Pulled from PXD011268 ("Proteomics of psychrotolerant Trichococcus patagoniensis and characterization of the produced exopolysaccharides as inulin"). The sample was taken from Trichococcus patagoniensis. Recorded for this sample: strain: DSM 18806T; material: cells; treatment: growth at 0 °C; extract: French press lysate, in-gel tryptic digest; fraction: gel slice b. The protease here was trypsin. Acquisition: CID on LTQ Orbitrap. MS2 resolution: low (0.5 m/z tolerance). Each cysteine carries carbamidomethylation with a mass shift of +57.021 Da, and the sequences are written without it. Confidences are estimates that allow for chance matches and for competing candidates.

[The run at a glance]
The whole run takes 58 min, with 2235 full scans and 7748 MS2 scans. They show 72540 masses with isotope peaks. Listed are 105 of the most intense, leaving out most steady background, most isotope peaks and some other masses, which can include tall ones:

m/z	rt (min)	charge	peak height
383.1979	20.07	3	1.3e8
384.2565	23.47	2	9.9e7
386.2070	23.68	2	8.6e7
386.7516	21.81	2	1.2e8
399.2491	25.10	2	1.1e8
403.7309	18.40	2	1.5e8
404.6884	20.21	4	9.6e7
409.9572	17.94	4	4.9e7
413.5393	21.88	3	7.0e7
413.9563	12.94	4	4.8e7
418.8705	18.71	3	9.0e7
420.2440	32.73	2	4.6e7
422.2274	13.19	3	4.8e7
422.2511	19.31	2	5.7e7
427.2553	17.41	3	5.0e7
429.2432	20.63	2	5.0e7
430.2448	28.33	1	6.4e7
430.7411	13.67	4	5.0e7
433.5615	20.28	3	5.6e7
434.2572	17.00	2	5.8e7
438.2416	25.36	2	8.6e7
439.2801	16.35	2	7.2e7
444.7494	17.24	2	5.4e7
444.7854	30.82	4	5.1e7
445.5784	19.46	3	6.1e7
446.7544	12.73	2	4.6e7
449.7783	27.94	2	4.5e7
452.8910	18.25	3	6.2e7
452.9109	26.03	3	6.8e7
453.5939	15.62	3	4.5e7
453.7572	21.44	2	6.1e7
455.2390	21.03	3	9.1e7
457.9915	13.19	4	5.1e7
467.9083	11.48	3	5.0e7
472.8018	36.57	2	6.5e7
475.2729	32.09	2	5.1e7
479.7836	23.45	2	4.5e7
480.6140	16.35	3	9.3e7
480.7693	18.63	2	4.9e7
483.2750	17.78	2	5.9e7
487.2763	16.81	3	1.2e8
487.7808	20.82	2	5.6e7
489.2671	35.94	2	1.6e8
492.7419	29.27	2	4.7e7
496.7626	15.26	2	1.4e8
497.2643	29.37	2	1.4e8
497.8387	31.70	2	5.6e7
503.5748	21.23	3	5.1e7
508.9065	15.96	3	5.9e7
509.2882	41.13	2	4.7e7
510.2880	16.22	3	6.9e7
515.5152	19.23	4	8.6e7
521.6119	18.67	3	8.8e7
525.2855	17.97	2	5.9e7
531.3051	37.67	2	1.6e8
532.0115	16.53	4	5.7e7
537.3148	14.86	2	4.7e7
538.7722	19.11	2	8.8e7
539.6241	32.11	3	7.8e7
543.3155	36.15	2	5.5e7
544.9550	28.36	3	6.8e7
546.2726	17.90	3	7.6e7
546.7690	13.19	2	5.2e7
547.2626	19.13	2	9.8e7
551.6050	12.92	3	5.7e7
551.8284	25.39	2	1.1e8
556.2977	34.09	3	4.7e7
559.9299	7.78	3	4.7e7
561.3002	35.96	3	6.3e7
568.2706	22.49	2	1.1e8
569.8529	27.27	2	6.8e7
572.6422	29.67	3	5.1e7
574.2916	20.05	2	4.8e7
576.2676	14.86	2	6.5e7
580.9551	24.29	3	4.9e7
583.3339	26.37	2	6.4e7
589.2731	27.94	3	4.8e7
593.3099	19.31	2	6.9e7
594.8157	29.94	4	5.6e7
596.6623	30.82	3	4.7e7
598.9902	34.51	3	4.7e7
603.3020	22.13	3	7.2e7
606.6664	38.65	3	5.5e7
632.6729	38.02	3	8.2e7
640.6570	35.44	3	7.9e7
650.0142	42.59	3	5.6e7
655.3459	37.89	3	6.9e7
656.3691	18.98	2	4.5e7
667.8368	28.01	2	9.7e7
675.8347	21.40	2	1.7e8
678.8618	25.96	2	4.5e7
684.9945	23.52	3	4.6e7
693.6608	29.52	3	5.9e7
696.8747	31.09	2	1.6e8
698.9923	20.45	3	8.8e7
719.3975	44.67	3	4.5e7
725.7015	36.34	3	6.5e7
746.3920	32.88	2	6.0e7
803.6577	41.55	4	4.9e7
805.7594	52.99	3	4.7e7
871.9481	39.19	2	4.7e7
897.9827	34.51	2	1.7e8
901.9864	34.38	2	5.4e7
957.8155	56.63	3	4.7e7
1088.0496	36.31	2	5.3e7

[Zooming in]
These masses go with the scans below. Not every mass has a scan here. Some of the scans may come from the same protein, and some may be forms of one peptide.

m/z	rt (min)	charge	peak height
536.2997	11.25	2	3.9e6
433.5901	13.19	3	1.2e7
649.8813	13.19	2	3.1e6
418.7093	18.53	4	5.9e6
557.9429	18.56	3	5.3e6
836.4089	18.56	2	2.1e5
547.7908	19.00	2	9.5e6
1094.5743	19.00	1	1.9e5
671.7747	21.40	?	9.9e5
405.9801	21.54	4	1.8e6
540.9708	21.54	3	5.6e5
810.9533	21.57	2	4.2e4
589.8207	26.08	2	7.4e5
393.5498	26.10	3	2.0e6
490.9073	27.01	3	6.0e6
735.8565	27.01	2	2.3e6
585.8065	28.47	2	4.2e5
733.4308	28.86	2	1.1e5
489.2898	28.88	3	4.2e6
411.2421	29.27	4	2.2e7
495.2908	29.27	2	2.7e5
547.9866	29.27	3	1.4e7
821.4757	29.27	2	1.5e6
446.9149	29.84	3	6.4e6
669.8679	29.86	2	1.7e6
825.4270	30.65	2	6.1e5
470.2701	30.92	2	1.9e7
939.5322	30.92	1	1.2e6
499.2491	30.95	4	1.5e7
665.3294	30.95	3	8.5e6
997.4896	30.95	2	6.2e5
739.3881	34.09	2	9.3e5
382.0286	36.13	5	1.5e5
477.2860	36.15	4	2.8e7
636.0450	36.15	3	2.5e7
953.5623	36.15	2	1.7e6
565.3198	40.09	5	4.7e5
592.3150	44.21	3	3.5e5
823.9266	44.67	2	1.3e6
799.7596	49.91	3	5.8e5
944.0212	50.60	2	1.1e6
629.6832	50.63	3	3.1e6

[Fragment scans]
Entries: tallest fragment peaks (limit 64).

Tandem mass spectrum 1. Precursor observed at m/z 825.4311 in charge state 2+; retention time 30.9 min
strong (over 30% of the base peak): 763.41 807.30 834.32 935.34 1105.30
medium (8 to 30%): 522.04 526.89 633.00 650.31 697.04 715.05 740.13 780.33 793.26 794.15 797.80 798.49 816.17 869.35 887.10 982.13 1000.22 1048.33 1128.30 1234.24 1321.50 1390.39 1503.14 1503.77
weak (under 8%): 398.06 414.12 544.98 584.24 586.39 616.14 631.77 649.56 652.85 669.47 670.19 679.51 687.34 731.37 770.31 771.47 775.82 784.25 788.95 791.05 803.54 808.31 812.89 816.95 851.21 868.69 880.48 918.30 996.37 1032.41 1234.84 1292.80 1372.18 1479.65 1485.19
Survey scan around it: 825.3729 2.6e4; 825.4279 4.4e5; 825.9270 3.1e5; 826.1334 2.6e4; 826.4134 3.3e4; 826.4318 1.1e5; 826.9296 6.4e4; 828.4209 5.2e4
Interpretation: VAGTSEGITALQM[+15.9949]DIK (almost certain)
Protein: Polyribonucleotide nucleotidyltransferase (pnp, A0A2T5IRH4)
Annotated peaks:
ion	m/z
y8	935.34
y10	1105.30
y6	763.41
y7	834.32
y5	650.31
b8	715.05
b8-H2O	697.04
b11	1000.22
y12	1321.50
y14++	740.13
b10	887.10
y4	522.04
b11-H2O	982.13
y11	1234.24
b10-H2O	869.35
y9	1048.33
b14	1390.39
b6-H2O	526.89
y5-NH3	633.00
b12	1128.30
y14	1479.65
b6	544.98
b7-H2O	584.24
y15++	775.82
b5-H2O	398.06
y8-NH3	918.30

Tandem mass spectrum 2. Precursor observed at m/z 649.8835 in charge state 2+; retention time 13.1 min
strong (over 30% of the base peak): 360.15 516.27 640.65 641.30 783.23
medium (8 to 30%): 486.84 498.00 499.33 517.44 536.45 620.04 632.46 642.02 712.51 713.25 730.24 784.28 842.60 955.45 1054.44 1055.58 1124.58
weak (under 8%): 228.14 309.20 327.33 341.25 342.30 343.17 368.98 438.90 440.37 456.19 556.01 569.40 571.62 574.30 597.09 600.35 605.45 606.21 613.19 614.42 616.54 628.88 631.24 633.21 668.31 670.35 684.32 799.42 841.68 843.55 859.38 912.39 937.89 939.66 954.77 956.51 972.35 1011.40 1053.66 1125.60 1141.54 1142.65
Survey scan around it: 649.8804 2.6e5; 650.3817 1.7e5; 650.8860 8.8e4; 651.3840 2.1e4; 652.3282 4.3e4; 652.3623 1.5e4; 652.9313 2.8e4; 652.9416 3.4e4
Interpretation: VKVIEVDRQGR (almost certain)
Protein: Polyribonucleotide nucleotidyltransferase (pnp, A0A2T5IRH4)
Annotated peaks:
ion	m/z
y4	516.27
b7	783.23
precursor-H2O++	641.30
y3	360.15
y9-NH3	1054.44
y9++	536.45
b10	1124.58
y8-NH3	955.45
b7 iso1	784.28
y4 iso1	517.44
y6	730.24
y6-NH3	713.25
y8++	486.84
y9-NH3 iso1	1055.58
b5	569.40
y10++	600.35
y7	859.38
y3-NH3	343.17
b3	327.33
y5	631.24
y8-NH3 iso1	956.51
b8	939.66
y5-H2O	613.19
b6	668.31
b2	228.14
b3-H2O	309.20
b4	440.37
b10 iso1	1125.60

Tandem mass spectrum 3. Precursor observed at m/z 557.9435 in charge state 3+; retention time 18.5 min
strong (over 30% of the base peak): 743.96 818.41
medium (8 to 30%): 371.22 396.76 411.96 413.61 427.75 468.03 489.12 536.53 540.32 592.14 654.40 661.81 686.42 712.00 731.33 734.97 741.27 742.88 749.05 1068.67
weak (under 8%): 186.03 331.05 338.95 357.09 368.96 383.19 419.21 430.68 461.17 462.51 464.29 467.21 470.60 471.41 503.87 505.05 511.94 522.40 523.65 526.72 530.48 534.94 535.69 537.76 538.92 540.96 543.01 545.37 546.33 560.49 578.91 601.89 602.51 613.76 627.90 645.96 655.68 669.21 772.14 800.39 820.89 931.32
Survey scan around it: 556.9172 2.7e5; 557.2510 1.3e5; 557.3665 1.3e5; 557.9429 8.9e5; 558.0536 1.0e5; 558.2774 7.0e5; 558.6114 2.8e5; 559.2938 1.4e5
Interpretation: GKDGM[+15.9949]VHISELANER (almost certain)
Protein: Polyribonucleotide nucleotidyltransferase (pnp, A0A2T5IRH4)
Annotated peaks:
ion	m/z
y13++	743.96
y7	818.41
b7++	371.22
y12++	686.42
b7	741.27
y13-H2O++	734.97
y4	489.12
b11++	592.14
b8++	427.75
y6	731.33
b12++	627.90
y9++	534.94
b10++	535.69
b2	186.03
y7-H2O	800.39

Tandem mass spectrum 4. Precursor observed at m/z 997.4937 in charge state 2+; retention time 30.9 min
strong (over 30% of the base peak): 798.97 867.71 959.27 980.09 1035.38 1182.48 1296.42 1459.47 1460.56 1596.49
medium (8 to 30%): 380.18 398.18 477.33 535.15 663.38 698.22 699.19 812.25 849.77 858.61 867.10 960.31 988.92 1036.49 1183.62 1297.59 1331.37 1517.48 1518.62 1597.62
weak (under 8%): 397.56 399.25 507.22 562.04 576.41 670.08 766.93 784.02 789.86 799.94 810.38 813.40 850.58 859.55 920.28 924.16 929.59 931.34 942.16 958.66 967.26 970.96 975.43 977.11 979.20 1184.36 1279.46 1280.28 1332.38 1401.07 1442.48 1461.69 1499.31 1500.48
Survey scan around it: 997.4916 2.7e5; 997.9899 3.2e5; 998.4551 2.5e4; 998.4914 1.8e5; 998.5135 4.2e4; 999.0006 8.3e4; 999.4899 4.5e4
Interpretation: FIHHYNFPQFSVGSTGR (almost certain)
Protein: Polyribonucleotide nucleotidyltransferase (pnp, A0A2T5IRH4)
Annotated peaks:
ion	m/z
y15++	867.71
y10	1035.38
y13	1459.47
b7	959.27
y13 iso1	1460.56
y12	1296.42
y14++	798.97
y11	1182.48
y14	1596.49
y12 iso1	1297.59
y14 iso1	1597.62
y10 iso1	1036.49
b7 iso1	960.31
b6	812.25
b5	698.22
b3	398.18
b4	535.15
y7	663.38
b10	1331.37
b12	1517.48
y11 iso1	1183.62
b3-H2O	380.18
y5	477.33
b12 iso1	1518.62
a4	507.22
a5	670.08
a7	931.34
b10 iso1	1332.38
b7-NH3	942.16
y8	810.38
b6 iso1	813.40
y13-NH3	1442.48
y9-H2O	920.28
b9	1184.36
b3 iso1	399.25
y6	576.41
y12-NH3	1279.46

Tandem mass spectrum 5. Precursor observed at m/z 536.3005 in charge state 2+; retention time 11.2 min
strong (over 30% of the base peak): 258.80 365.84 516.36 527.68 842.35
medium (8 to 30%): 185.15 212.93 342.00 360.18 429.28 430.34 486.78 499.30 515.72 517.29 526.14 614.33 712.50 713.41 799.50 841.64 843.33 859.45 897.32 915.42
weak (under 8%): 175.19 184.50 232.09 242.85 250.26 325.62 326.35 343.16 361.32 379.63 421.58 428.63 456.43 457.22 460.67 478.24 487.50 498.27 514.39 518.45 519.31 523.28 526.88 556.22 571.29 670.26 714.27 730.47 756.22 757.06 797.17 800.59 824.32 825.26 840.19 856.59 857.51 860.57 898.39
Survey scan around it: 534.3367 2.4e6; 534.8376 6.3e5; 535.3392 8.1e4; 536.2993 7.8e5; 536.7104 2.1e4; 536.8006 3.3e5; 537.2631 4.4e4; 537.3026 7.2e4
Relative to scan 2, the neutral mass is about 227.17 Da lighter. The peaks in common include that scan's y3, y4, y6, y7 and y8++. Shifted by that mass: that scan's b4 to 212.93 (b2 here), b5 to 342.00 (b3 here), b7 to 556.22 (b5 here), b8 to 712.50 (b6 here), b10 to 897.32 (b8 here).
Interpretation: VIEVDRQGR (almost certain)
Protein: Polyribonucleotide nucleotidyltransferase (pnp, A0A2T5IRH4)
Annotated peaks:
ion	m/z
y4++	258.80
y6++	365.84
y7-NH3	842.35
y4	516.36
precursor-H2O++	527.68
y3	360.18
y6-NH3	713.41
y5-NH3	614.33
b3	342.00
y7++	430.34
b2	212.93
b8	897.32
y7-NH3 iso1	843.33
b6	712.50
y4-NH3	499.30
y4 iso1	517.29
a2	185.15
y8++	486.78
y7	859.45
b5	556.22
y1	175.19
y6-NH3 iso1	714.27
y2	232.09
b8 iso1	898.39
y7 iso1	860.57
y3 iso1	361.32
y6	730.47

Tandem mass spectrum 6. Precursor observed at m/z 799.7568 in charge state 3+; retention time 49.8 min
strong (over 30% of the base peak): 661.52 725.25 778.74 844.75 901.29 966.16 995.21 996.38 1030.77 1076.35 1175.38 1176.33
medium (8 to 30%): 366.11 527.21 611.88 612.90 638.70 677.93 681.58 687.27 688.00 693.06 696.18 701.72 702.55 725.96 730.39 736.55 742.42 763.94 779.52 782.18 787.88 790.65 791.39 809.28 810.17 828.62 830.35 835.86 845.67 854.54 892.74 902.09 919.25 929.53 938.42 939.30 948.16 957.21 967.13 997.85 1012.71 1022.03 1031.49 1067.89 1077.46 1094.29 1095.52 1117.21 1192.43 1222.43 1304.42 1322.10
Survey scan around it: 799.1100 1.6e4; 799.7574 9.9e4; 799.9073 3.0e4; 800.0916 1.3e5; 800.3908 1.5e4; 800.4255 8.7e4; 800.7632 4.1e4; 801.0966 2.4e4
Interpretation: [-17.0265]-QIIEELTHEVKVGEIYEGTVK (almost certain)
Protein: Polyribonucleotide nucleotidyltransferase (pnp, A0A2T5IRH4)
Annotated peaks:
ion	m/z
b10	1175.38
y9	995.21
y18++	1030.77
y17++	966.16
y9 iso1	996.38
b10 iso1	1176.33
b9 or b19++	1076.35
y12++	661.52
y15++	844.75
y19+++	725.25
y16++	901.29
y10	1094.29
y7	809.28
b17++	997.85
y6	696.18
b12++	701.72
y8	938.42
y11++	611.88
y11	1222.43
b13++	730.39
y13++	725.96
y8 iso1	939.30

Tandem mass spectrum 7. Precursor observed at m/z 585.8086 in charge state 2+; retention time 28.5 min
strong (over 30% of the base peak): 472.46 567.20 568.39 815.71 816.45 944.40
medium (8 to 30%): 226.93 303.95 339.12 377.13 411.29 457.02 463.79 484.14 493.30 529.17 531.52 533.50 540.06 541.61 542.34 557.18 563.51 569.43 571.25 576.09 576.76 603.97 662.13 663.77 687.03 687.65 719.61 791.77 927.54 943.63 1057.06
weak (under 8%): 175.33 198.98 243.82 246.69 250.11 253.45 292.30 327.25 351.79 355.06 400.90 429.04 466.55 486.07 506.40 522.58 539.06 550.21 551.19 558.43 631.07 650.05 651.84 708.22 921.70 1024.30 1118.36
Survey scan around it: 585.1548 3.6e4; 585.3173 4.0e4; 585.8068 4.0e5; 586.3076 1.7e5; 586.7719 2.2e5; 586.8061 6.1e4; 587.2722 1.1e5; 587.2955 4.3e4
Interpretation: LLQEFYTEK (almost certain)
Protein: Gluconate kinase (FGGY family) (C8U37_12330, A0A2T5IBQ5)
Annotated peaks:
ion	m/z
y7	944.40
y7++	472.46
y6	816.45
y3	377.13
b2	226.93
b4	484.14
y5	687.03
y8++	529.17
y4	540.06
precursor-H2O++	576.76
b5	631.07
a2	198.98
b3	355.06
a3	327.25
b8	1024.30

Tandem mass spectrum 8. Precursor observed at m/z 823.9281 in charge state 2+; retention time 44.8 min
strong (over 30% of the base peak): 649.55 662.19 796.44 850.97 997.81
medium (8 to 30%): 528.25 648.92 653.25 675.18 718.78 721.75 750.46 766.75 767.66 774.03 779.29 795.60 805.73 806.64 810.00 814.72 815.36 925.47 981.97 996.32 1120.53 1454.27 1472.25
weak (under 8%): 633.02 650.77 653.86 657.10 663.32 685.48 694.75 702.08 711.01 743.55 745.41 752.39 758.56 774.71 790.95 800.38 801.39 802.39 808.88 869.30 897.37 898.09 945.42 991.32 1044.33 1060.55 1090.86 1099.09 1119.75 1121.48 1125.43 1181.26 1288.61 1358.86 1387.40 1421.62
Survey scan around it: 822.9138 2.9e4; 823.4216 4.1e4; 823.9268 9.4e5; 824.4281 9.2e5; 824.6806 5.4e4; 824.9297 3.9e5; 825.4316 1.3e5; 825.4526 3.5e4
Interpretation: [-17.0265]-QVIPTEAEFPYTIR (almost certain)
Protein: Polyribonucleotide nucleotidyltransferase (pnp, A0A2T5IRH4)
Annotated peaks:
ion	m/z
y11++	662.19
y6	796.44
y5	649.55
y11-H2O++	653.25
precursor-H2O++	814.72
y12++	718.78
y8	996.32
y7	925.47
y6-NH3	779.29
y9	1125.43

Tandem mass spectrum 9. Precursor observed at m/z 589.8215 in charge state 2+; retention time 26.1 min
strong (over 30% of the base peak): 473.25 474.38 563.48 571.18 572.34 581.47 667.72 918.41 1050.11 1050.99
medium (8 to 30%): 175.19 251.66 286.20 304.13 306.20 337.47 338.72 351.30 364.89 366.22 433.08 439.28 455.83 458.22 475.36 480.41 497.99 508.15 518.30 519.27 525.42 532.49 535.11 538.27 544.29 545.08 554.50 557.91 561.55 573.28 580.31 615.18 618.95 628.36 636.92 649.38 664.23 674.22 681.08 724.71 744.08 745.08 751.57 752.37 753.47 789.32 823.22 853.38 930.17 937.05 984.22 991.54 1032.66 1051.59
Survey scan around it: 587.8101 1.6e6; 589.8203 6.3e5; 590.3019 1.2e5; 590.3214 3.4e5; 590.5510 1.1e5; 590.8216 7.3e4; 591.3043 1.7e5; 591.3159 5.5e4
Interpretation: KLNAAFSWNK (almost certain)
Protein: Diaminopimelate decarboxylase (C8U37_108119, A0A2T5IL51)
Annotated peaks:
ion	m/z
precursor-NH3++	581.47
b8	918.41
y9	1050.11
b5	497.99
y6	752.37
y7	823.22
y5	681.08

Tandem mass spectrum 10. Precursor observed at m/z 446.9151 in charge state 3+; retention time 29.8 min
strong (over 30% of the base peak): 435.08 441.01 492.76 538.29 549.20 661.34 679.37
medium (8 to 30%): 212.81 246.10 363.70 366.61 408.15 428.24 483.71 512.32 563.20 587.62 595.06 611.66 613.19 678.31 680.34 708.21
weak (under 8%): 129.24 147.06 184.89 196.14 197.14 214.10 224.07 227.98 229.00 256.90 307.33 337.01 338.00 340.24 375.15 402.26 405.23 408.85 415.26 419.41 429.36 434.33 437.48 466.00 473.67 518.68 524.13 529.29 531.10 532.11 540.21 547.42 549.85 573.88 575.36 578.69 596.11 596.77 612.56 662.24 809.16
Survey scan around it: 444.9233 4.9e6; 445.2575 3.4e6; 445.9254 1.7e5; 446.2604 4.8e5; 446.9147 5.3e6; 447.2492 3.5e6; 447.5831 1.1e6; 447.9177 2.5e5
Interpretation: QIIEELTHEVK (almost certain)
Protein: Polyribonucleotide nucleotidyltransferase (pnp, A0A2T5IRH4)
Annotated peaks:
ion	m/z
b9-H2O++	538.29
y8++	492.76
y9++	549.20
precursor-H2O+++	441.01
y9+++	366.61
y7++	428.24
b5 or y5	613.19
y2	246.10
b6-H2O or y6-H2O	708.21
y6++ or b6++	363.70
y8-H2O++	483.71
y4	512.32
b2-H2O	224.07
a2	214.10
y1	147.06
y3	375.15

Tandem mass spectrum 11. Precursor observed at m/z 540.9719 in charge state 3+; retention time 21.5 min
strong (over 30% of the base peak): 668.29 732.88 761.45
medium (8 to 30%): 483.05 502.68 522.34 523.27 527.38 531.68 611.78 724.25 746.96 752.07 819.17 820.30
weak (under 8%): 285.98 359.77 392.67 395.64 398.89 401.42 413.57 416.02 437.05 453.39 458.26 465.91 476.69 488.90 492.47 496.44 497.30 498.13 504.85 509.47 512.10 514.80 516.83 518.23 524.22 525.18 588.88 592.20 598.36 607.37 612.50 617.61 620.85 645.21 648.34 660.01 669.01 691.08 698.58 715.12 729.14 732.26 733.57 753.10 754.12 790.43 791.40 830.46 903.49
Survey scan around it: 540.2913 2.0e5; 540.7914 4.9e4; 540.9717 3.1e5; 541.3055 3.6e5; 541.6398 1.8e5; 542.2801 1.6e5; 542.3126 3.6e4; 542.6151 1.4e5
Interpretation: VGEIYEGTVKRIEK (highly likely)
Protein: Polyribonucleotide nucleotidyltransferase (pnp, A0A2T5IRH4)
Annotated peaks:
ion	m/z
y13++	761.45
y11++	668.29
y12++	732.88
y10++	611.78
y4-H2O	527.38
y12-H2O++ or y12-NH3++	724.25

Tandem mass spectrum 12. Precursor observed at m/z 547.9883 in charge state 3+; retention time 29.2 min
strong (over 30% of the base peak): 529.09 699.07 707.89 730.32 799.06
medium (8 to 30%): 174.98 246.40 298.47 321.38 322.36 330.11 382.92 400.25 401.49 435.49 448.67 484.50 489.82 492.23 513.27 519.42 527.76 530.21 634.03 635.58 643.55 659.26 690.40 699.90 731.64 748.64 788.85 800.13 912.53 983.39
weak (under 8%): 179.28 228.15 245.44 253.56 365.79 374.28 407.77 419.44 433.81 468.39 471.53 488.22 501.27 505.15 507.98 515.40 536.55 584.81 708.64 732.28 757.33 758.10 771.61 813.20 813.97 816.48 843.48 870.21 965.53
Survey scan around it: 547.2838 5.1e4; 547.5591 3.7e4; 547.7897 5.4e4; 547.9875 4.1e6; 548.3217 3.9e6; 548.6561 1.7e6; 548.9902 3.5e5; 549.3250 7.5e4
Interpretation: VKEVEDVLAIGDKVK (almost certain)
Protein: Polyribonucleotide nucleotidyltransferase (pnp, A0A2T5IRH4)
Annotated peaks:
ion	m/z
y13++	707.89
b13++	699.07
y10++	529.09
y7	730.32
b7	799.06
y12++	643.55
b9	983.39
y6	659.26
b7++	400.25
b9++	492.23
b14++	748.64
b7 iso1	800.13
y6++	330.11
b8	912.53
y7++	365.79
y8	843.48
y3	374.28

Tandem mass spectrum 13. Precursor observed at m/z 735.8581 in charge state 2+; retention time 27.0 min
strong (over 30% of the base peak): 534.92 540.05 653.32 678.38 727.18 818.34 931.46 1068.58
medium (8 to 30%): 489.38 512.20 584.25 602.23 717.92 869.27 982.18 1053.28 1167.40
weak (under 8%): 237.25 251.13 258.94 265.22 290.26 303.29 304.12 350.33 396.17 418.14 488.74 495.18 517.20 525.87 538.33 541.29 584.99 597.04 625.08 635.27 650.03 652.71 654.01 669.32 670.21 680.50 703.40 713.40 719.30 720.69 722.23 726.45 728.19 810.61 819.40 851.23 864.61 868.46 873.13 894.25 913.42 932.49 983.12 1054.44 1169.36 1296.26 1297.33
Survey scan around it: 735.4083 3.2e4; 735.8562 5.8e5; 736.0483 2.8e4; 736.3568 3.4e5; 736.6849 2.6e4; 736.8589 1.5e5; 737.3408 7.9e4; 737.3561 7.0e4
Against scan 3, the neutral mass is about 201.11 Da lighter. The peaks in common include that scan's y4, y7 and y9++. Moved by the same mass: that scan's b7 to 540.05 (b5 here).
Interpretation: DGMVHISELANER (almost certain)
Protein: Polyribonucleotide nucleotidyltransferase (pnp, A0A2T5IRH4)
Annotated peaks:
ion	m/z
y12++	678.38
y7	818.34
y9	1068.58
y8	931.46
y9++	534.92
b6	653.32
precursor-H2O++	727.18
b5	540.05
y5	602.23
b10	1053.28
b9	982.18
b8	869.27
y4	489.38
b11 or y10	1167.40
a5	512.20
y8 iso1	932.49
y3	418.14
y7 iso1	819.40
b6-H2O	635.27
y11++	650.03
y6-H2O	713.40
b8-H2O	851.23
b7-H2O	722.23
y8-H2O	913.42
b10 iso1	1054.44
b9 iso1	983.12

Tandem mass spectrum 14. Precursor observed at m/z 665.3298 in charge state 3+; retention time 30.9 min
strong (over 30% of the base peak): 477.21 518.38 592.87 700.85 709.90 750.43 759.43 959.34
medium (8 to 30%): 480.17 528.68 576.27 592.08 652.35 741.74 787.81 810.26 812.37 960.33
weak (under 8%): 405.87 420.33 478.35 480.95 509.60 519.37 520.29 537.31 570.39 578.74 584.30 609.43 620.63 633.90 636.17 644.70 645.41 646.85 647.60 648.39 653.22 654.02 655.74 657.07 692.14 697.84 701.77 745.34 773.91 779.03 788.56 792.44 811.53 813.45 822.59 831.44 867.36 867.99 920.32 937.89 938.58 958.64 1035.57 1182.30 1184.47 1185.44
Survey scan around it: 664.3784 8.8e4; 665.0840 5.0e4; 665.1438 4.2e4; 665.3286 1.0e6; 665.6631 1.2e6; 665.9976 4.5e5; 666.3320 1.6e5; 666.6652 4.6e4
Same neutral mass as scan 4, at another charge and at about the same time. Shared peaks include that scan's b6, b7, b9, y5, y6, y8, y10 and y15++.
Interpretation: FIHHYNFPQFSVGSTGR (almost certain)
Protein: Polyribonucleotide nucleotidyltransferase (pnp, A0A2T5IRH4)
Annotated peaks:
ion	m/z
b12-H2O++	750.43
y5	477.21
b9++	592.87
b12++	759.43
b7	959.34
y10++	518.38
b11++	709.90
b11-H2O++	700.85
y8	810.26
y6	576.27
b13++	787.81
y11++	592.08
b7++	480.17
b8++	528.68
b6	812.37
b7 iso1	960.33
b14++	831.44
y4	420.33
y5 iso1	478.35
b9	1184.47
y9	938.58
y15++	867.36
y10	1035.57
y8++	405.87
b6 iso1	813.45

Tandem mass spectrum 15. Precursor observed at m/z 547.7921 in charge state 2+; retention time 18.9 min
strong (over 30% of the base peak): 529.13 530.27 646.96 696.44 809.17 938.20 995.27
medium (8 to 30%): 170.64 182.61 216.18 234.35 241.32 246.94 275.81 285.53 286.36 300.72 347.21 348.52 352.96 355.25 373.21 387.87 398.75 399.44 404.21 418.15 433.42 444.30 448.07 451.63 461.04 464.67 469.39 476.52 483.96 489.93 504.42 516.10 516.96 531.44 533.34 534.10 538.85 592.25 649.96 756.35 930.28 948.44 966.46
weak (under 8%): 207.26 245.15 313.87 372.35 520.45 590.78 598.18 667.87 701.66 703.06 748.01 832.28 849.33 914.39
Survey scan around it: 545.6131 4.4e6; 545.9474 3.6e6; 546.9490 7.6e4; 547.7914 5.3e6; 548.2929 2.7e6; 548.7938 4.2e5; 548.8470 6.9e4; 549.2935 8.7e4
Compared with scan 6, the neutral mass is about 1302.68 Da lighter. The peaks in common include that scan's y6, y7, y8 and y9.
Interpretation: VGEIYEGTVK (almost certain)
Protein: Polyribonucleotide nucleotidyltransferase (pnp, A0A2T5IRH4)
Annotated peaks:
ion	m/z
y6	696.44
y9	995.27
y8	938.20
y7	809.17
y5	533.34
b4	399.44
b9	948.44
y3	347.21
b3	286.36
y4	404.21
precursor-H2O++	538.85
b8	849.33

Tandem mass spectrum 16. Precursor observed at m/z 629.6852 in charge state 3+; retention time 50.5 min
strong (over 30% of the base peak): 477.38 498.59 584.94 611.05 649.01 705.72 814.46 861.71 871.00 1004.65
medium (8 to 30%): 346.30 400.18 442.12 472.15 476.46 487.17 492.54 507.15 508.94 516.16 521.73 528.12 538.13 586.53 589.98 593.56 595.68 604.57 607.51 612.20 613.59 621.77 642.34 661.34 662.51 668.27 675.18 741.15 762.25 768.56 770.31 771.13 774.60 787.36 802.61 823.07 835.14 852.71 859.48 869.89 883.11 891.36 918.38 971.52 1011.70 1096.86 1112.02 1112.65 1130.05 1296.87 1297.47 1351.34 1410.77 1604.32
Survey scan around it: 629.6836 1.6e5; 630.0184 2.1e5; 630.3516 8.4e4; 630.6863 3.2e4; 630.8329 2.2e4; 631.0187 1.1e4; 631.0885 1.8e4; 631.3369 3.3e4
Interpretation: IQGITEQILTEALMQAK (almost certain)
Protein: Polyribonucleotide nucleotidyltransferase (pnp, A0A2T5IRH4)
Annotated peaks:
ion	m/z
b13++	705.72
b12++	649.01
b16++	871.00
y15-H2O++	814.46
b9++	498.59
y9	1004.65
y4	477.38
b7	770.31
y6	661.34
y3	346.30
y8	891.36
b8++	442.12
y6 iso1	662.51
b13	1410.77
b6	642.34
b12	1297.47

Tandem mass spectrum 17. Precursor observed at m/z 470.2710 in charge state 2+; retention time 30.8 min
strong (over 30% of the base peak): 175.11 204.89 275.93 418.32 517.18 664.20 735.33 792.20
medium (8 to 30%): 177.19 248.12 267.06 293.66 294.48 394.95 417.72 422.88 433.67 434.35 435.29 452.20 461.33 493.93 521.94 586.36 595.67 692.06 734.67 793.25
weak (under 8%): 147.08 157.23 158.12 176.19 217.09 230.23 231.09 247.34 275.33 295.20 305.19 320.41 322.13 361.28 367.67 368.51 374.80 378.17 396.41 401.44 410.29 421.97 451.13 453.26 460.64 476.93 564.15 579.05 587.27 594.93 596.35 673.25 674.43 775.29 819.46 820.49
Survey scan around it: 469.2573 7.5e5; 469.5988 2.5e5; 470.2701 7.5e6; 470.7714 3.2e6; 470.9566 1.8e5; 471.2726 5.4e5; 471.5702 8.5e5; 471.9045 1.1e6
Interpretation: FGAFVGITK (almost certain)
Protein: Polyribonucleotide nucleotidyltransferase (pnp, A0A2T5IRH4)
Annotated peaks:
ion	m/z
y6	664.20
y7	735.33
b2	204.89
y8	792.20
y5	517.18
b3	275.93
y4	418.32
b5	521.94
b7	692.06
b4	422.88
y2	248.12
precursor-H2O++	461.33
y1	147.08
b6	579.05

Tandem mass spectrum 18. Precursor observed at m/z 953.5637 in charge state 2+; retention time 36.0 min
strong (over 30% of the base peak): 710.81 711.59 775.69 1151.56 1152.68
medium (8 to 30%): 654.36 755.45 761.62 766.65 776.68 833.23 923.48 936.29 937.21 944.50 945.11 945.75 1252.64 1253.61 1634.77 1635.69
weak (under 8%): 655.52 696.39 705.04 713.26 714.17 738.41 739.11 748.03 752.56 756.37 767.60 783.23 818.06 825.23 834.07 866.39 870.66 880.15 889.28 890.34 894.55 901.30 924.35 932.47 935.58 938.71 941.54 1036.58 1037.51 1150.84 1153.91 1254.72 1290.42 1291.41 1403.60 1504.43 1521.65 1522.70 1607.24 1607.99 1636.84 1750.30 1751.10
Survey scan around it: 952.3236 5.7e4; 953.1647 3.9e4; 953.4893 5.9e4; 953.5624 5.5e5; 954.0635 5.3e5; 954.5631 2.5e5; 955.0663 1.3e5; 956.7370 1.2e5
Interpretation: KIDEIRPLASEVGLLPR (almost certain)
Protein: Polyribonucleotide nucleotidyltransferase (pnp, A0A2T5IRH4)
Annotated peaks:
ion	m/z
y14++	775.69
y11	1151.56
y11 iso1	1152.68
y13++	710.81
y6	654.36
b11	1252.64
b6	755.45
b11 iso1	1253.61
precursor-H2O++	944.50
b15	1634.77
b14++	761.62
y15++	833.23
b15 iso1	1635.69
y9-H2O	923.48
y6 iso1	655.52
y9	941.54
b6 iso1	756.37
y7	783.23
b14	1521.65
b6-NH3	738.41

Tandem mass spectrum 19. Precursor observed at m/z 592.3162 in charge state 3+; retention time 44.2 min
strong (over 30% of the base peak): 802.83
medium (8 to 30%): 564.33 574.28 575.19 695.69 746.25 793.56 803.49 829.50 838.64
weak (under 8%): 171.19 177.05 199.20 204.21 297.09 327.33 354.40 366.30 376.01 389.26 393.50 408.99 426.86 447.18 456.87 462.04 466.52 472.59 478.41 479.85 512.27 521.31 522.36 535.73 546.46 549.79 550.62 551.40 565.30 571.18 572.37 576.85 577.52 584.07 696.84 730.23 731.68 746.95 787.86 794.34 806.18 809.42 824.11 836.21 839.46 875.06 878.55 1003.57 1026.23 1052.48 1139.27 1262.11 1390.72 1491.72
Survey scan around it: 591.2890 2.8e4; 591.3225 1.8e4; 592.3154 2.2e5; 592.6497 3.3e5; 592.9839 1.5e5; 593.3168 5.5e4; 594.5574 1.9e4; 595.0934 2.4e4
Interpretation: VALTEIYADFDKVYK (almost certain)
Protein: Histidine--tRNA ligase (hisS, A0A2T5IKC9)
Annotated peaks:
ion	m/z
y13++	802.83
y12++	746.25
y14-H2O++	829.50
y14++	838.64
y11++	695.69
b9-H2O++	479.85
y12	1491.72
y11	1390.72
b2	171.19

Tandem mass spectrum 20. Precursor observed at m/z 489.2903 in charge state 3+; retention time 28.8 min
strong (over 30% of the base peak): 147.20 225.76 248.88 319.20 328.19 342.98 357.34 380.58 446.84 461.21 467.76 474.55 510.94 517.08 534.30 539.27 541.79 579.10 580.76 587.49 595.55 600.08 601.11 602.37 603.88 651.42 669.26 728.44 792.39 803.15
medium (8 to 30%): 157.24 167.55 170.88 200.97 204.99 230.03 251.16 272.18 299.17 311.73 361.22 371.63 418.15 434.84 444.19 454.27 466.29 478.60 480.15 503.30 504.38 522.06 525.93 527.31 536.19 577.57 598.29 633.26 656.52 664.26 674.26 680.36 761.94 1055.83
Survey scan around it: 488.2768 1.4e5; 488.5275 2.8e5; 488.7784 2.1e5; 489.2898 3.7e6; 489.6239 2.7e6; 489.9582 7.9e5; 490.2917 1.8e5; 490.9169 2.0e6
Compared with scan 17, the neutral mass is about 526.32 Da heavier. Recurring here: that scan's y1, y4, y5, y6 and y8.
Interpretation: RIEKFGAFVGITK (almost certain)
Protein: Polyribonucleotide nucleotidyltransferase (pnp, A0A2T5IRH4)
Annotated peaks:
ion	m/z
y5	517.08
y8	792.39
y10++	534.30
y1	147.20
y3	361.22
y6	664.26
b8-H2O++	466.29
y2-H2O	230.03
y4	418.15
b5	674.26
b4	527.31

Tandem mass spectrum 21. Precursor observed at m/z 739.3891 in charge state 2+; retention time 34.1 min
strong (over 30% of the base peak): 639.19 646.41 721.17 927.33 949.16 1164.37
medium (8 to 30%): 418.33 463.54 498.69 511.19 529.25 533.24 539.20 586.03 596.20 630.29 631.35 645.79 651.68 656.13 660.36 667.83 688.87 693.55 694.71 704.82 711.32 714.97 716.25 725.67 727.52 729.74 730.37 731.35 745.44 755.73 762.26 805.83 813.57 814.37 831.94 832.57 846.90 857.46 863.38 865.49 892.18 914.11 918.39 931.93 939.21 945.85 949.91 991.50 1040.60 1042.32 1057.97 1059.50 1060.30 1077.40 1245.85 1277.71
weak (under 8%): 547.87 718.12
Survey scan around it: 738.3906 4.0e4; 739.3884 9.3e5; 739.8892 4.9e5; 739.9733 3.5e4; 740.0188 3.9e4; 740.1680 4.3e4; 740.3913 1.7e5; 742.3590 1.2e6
Interpretation: TVLSQGFVLDGEGR (almost certain)
Protein: Isoleucine--tRNA ligase (ileS, A0A2T5IR36)
Annotated peaks:
ion	m/z
y12++	639.19
y9	949.16
y11	1164.37
y6	646.41
precursor-H2O++	730.37
y5	533.24
y7	745.44
y4	418.33
y12	1277.71
b5-H2O	511.19
y10	1077.40
b5	529.25
y13++	688.87
b8	832.57

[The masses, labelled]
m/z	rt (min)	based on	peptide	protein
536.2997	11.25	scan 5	VIEVDRQGR	pnp
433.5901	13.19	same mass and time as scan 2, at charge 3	VKVIEVDRQGR	pnp
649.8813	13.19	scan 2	VKVIEVDRQGR	pnp
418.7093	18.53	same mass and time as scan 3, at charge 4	GKDGM[+15.9949]VHISELANER	pnp
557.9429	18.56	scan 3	GKDGM[+15.9949]VHISELANER	pnp
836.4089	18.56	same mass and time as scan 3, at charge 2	GKDGM[+15.9949]VHISELANER	pnp
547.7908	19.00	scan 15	VGEIYEGTVK	pnp
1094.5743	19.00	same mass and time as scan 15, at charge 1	VGEIYEGTVK	pnp
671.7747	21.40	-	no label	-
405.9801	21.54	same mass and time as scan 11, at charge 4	VGEIYEGTVKRIEK	pnp
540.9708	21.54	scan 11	VGEIYEGTVKRIEK	pnp
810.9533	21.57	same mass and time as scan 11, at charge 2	VGEIYEGTVKRIEK	pnp
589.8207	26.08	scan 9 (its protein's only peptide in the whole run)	KLNAAFSWNK	Diaminopimelate decarboxylase (A0A2T5IL51) (rests on one peptide)
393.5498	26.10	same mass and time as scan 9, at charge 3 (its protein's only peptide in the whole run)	KLNAAFSWNK	Diaminopimelate decarboxylase (A0A2T5IL51) (rests on one peptide)
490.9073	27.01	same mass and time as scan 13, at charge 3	DGMVHISELANER	pnp
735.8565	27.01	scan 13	DGMVHISELANER	pnp
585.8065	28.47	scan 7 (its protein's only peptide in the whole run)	LLQEFYTEK	Gluconate kinase (FGGY family) (A0A2T5IBQ5) (rests on one peptide)
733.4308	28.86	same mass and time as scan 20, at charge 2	RIEKFGAFVGITK	pnp
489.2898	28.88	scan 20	RIEKFGAFVGITK	pnp
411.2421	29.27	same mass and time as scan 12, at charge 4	VKEVEDVLAIGDKVK	pnp
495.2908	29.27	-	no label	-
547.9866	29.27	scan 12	VKEVEDVLAIGDKVK	pnp
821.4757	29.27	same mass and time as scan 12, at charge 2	VKEVEDVLAIGDKVK	pnp
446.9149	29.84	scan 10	QIIEELTHEVK	pnp
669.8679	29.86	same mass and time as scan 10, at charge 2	QIIEELTHEVK	pnp
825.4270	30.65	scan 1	VAGTSEGITALQM[+15.9949]DIK	pnp
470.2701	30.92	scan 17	FGAFVGITK	pnp
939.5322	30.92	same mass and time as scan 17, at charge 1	FGAFVGITK	pnp
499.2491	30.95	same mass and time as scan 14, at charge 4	FIHHYNFPQFSVGSTGR	pnp
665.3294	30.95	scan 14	FIHHYNFPQFSVGSTGR	pnp
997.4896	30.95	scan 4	FIHHYNFPQFSVGSTGR	pnp
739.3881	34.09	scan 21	TVLSQGFVLDGEGR	ileS
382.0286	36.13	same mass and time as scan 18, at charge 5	KIDEIRPLASEVGLLPR	pnp
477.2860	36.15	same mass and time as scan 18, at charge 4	KIDEIRPLASEVGLLPR	pnp
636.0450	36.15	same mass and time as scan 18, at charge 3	KIDEIRPLASEVGLLPR	pnp
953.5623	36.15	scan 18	KIDEIRPLASEVGLLPR	pnp
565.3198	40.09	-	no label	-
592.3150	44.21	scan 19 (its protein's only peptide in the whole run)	VALTEIYADFDKVYK	hisS (rests on one peptide)
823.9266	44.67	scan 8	[-17.0265]-QVIPTEAEFPYTIR	pnp
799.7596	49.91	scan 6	[-17.0265]-QIIEELTHEVKVGEIYEGTVK	pnp
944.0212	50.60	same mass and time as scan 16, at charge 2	IQGITEQILTEALMQAK	pnp
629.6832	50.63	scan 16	IQGITEQILTEALMQAK	pnp

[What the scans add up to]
- Scans 1, 2, 3, 4, 5, 6, 8, 10, 11, 12, 13, 14, 15, 16, 17, 18 and 20: 16 peptides of Polyribonucleotide nucleotidyltransferase (pnp, A0A2T5IRH4). These scans cover residues 324-340, 380-396, 417-430, 499-531 and 614-688 of its 702 residues.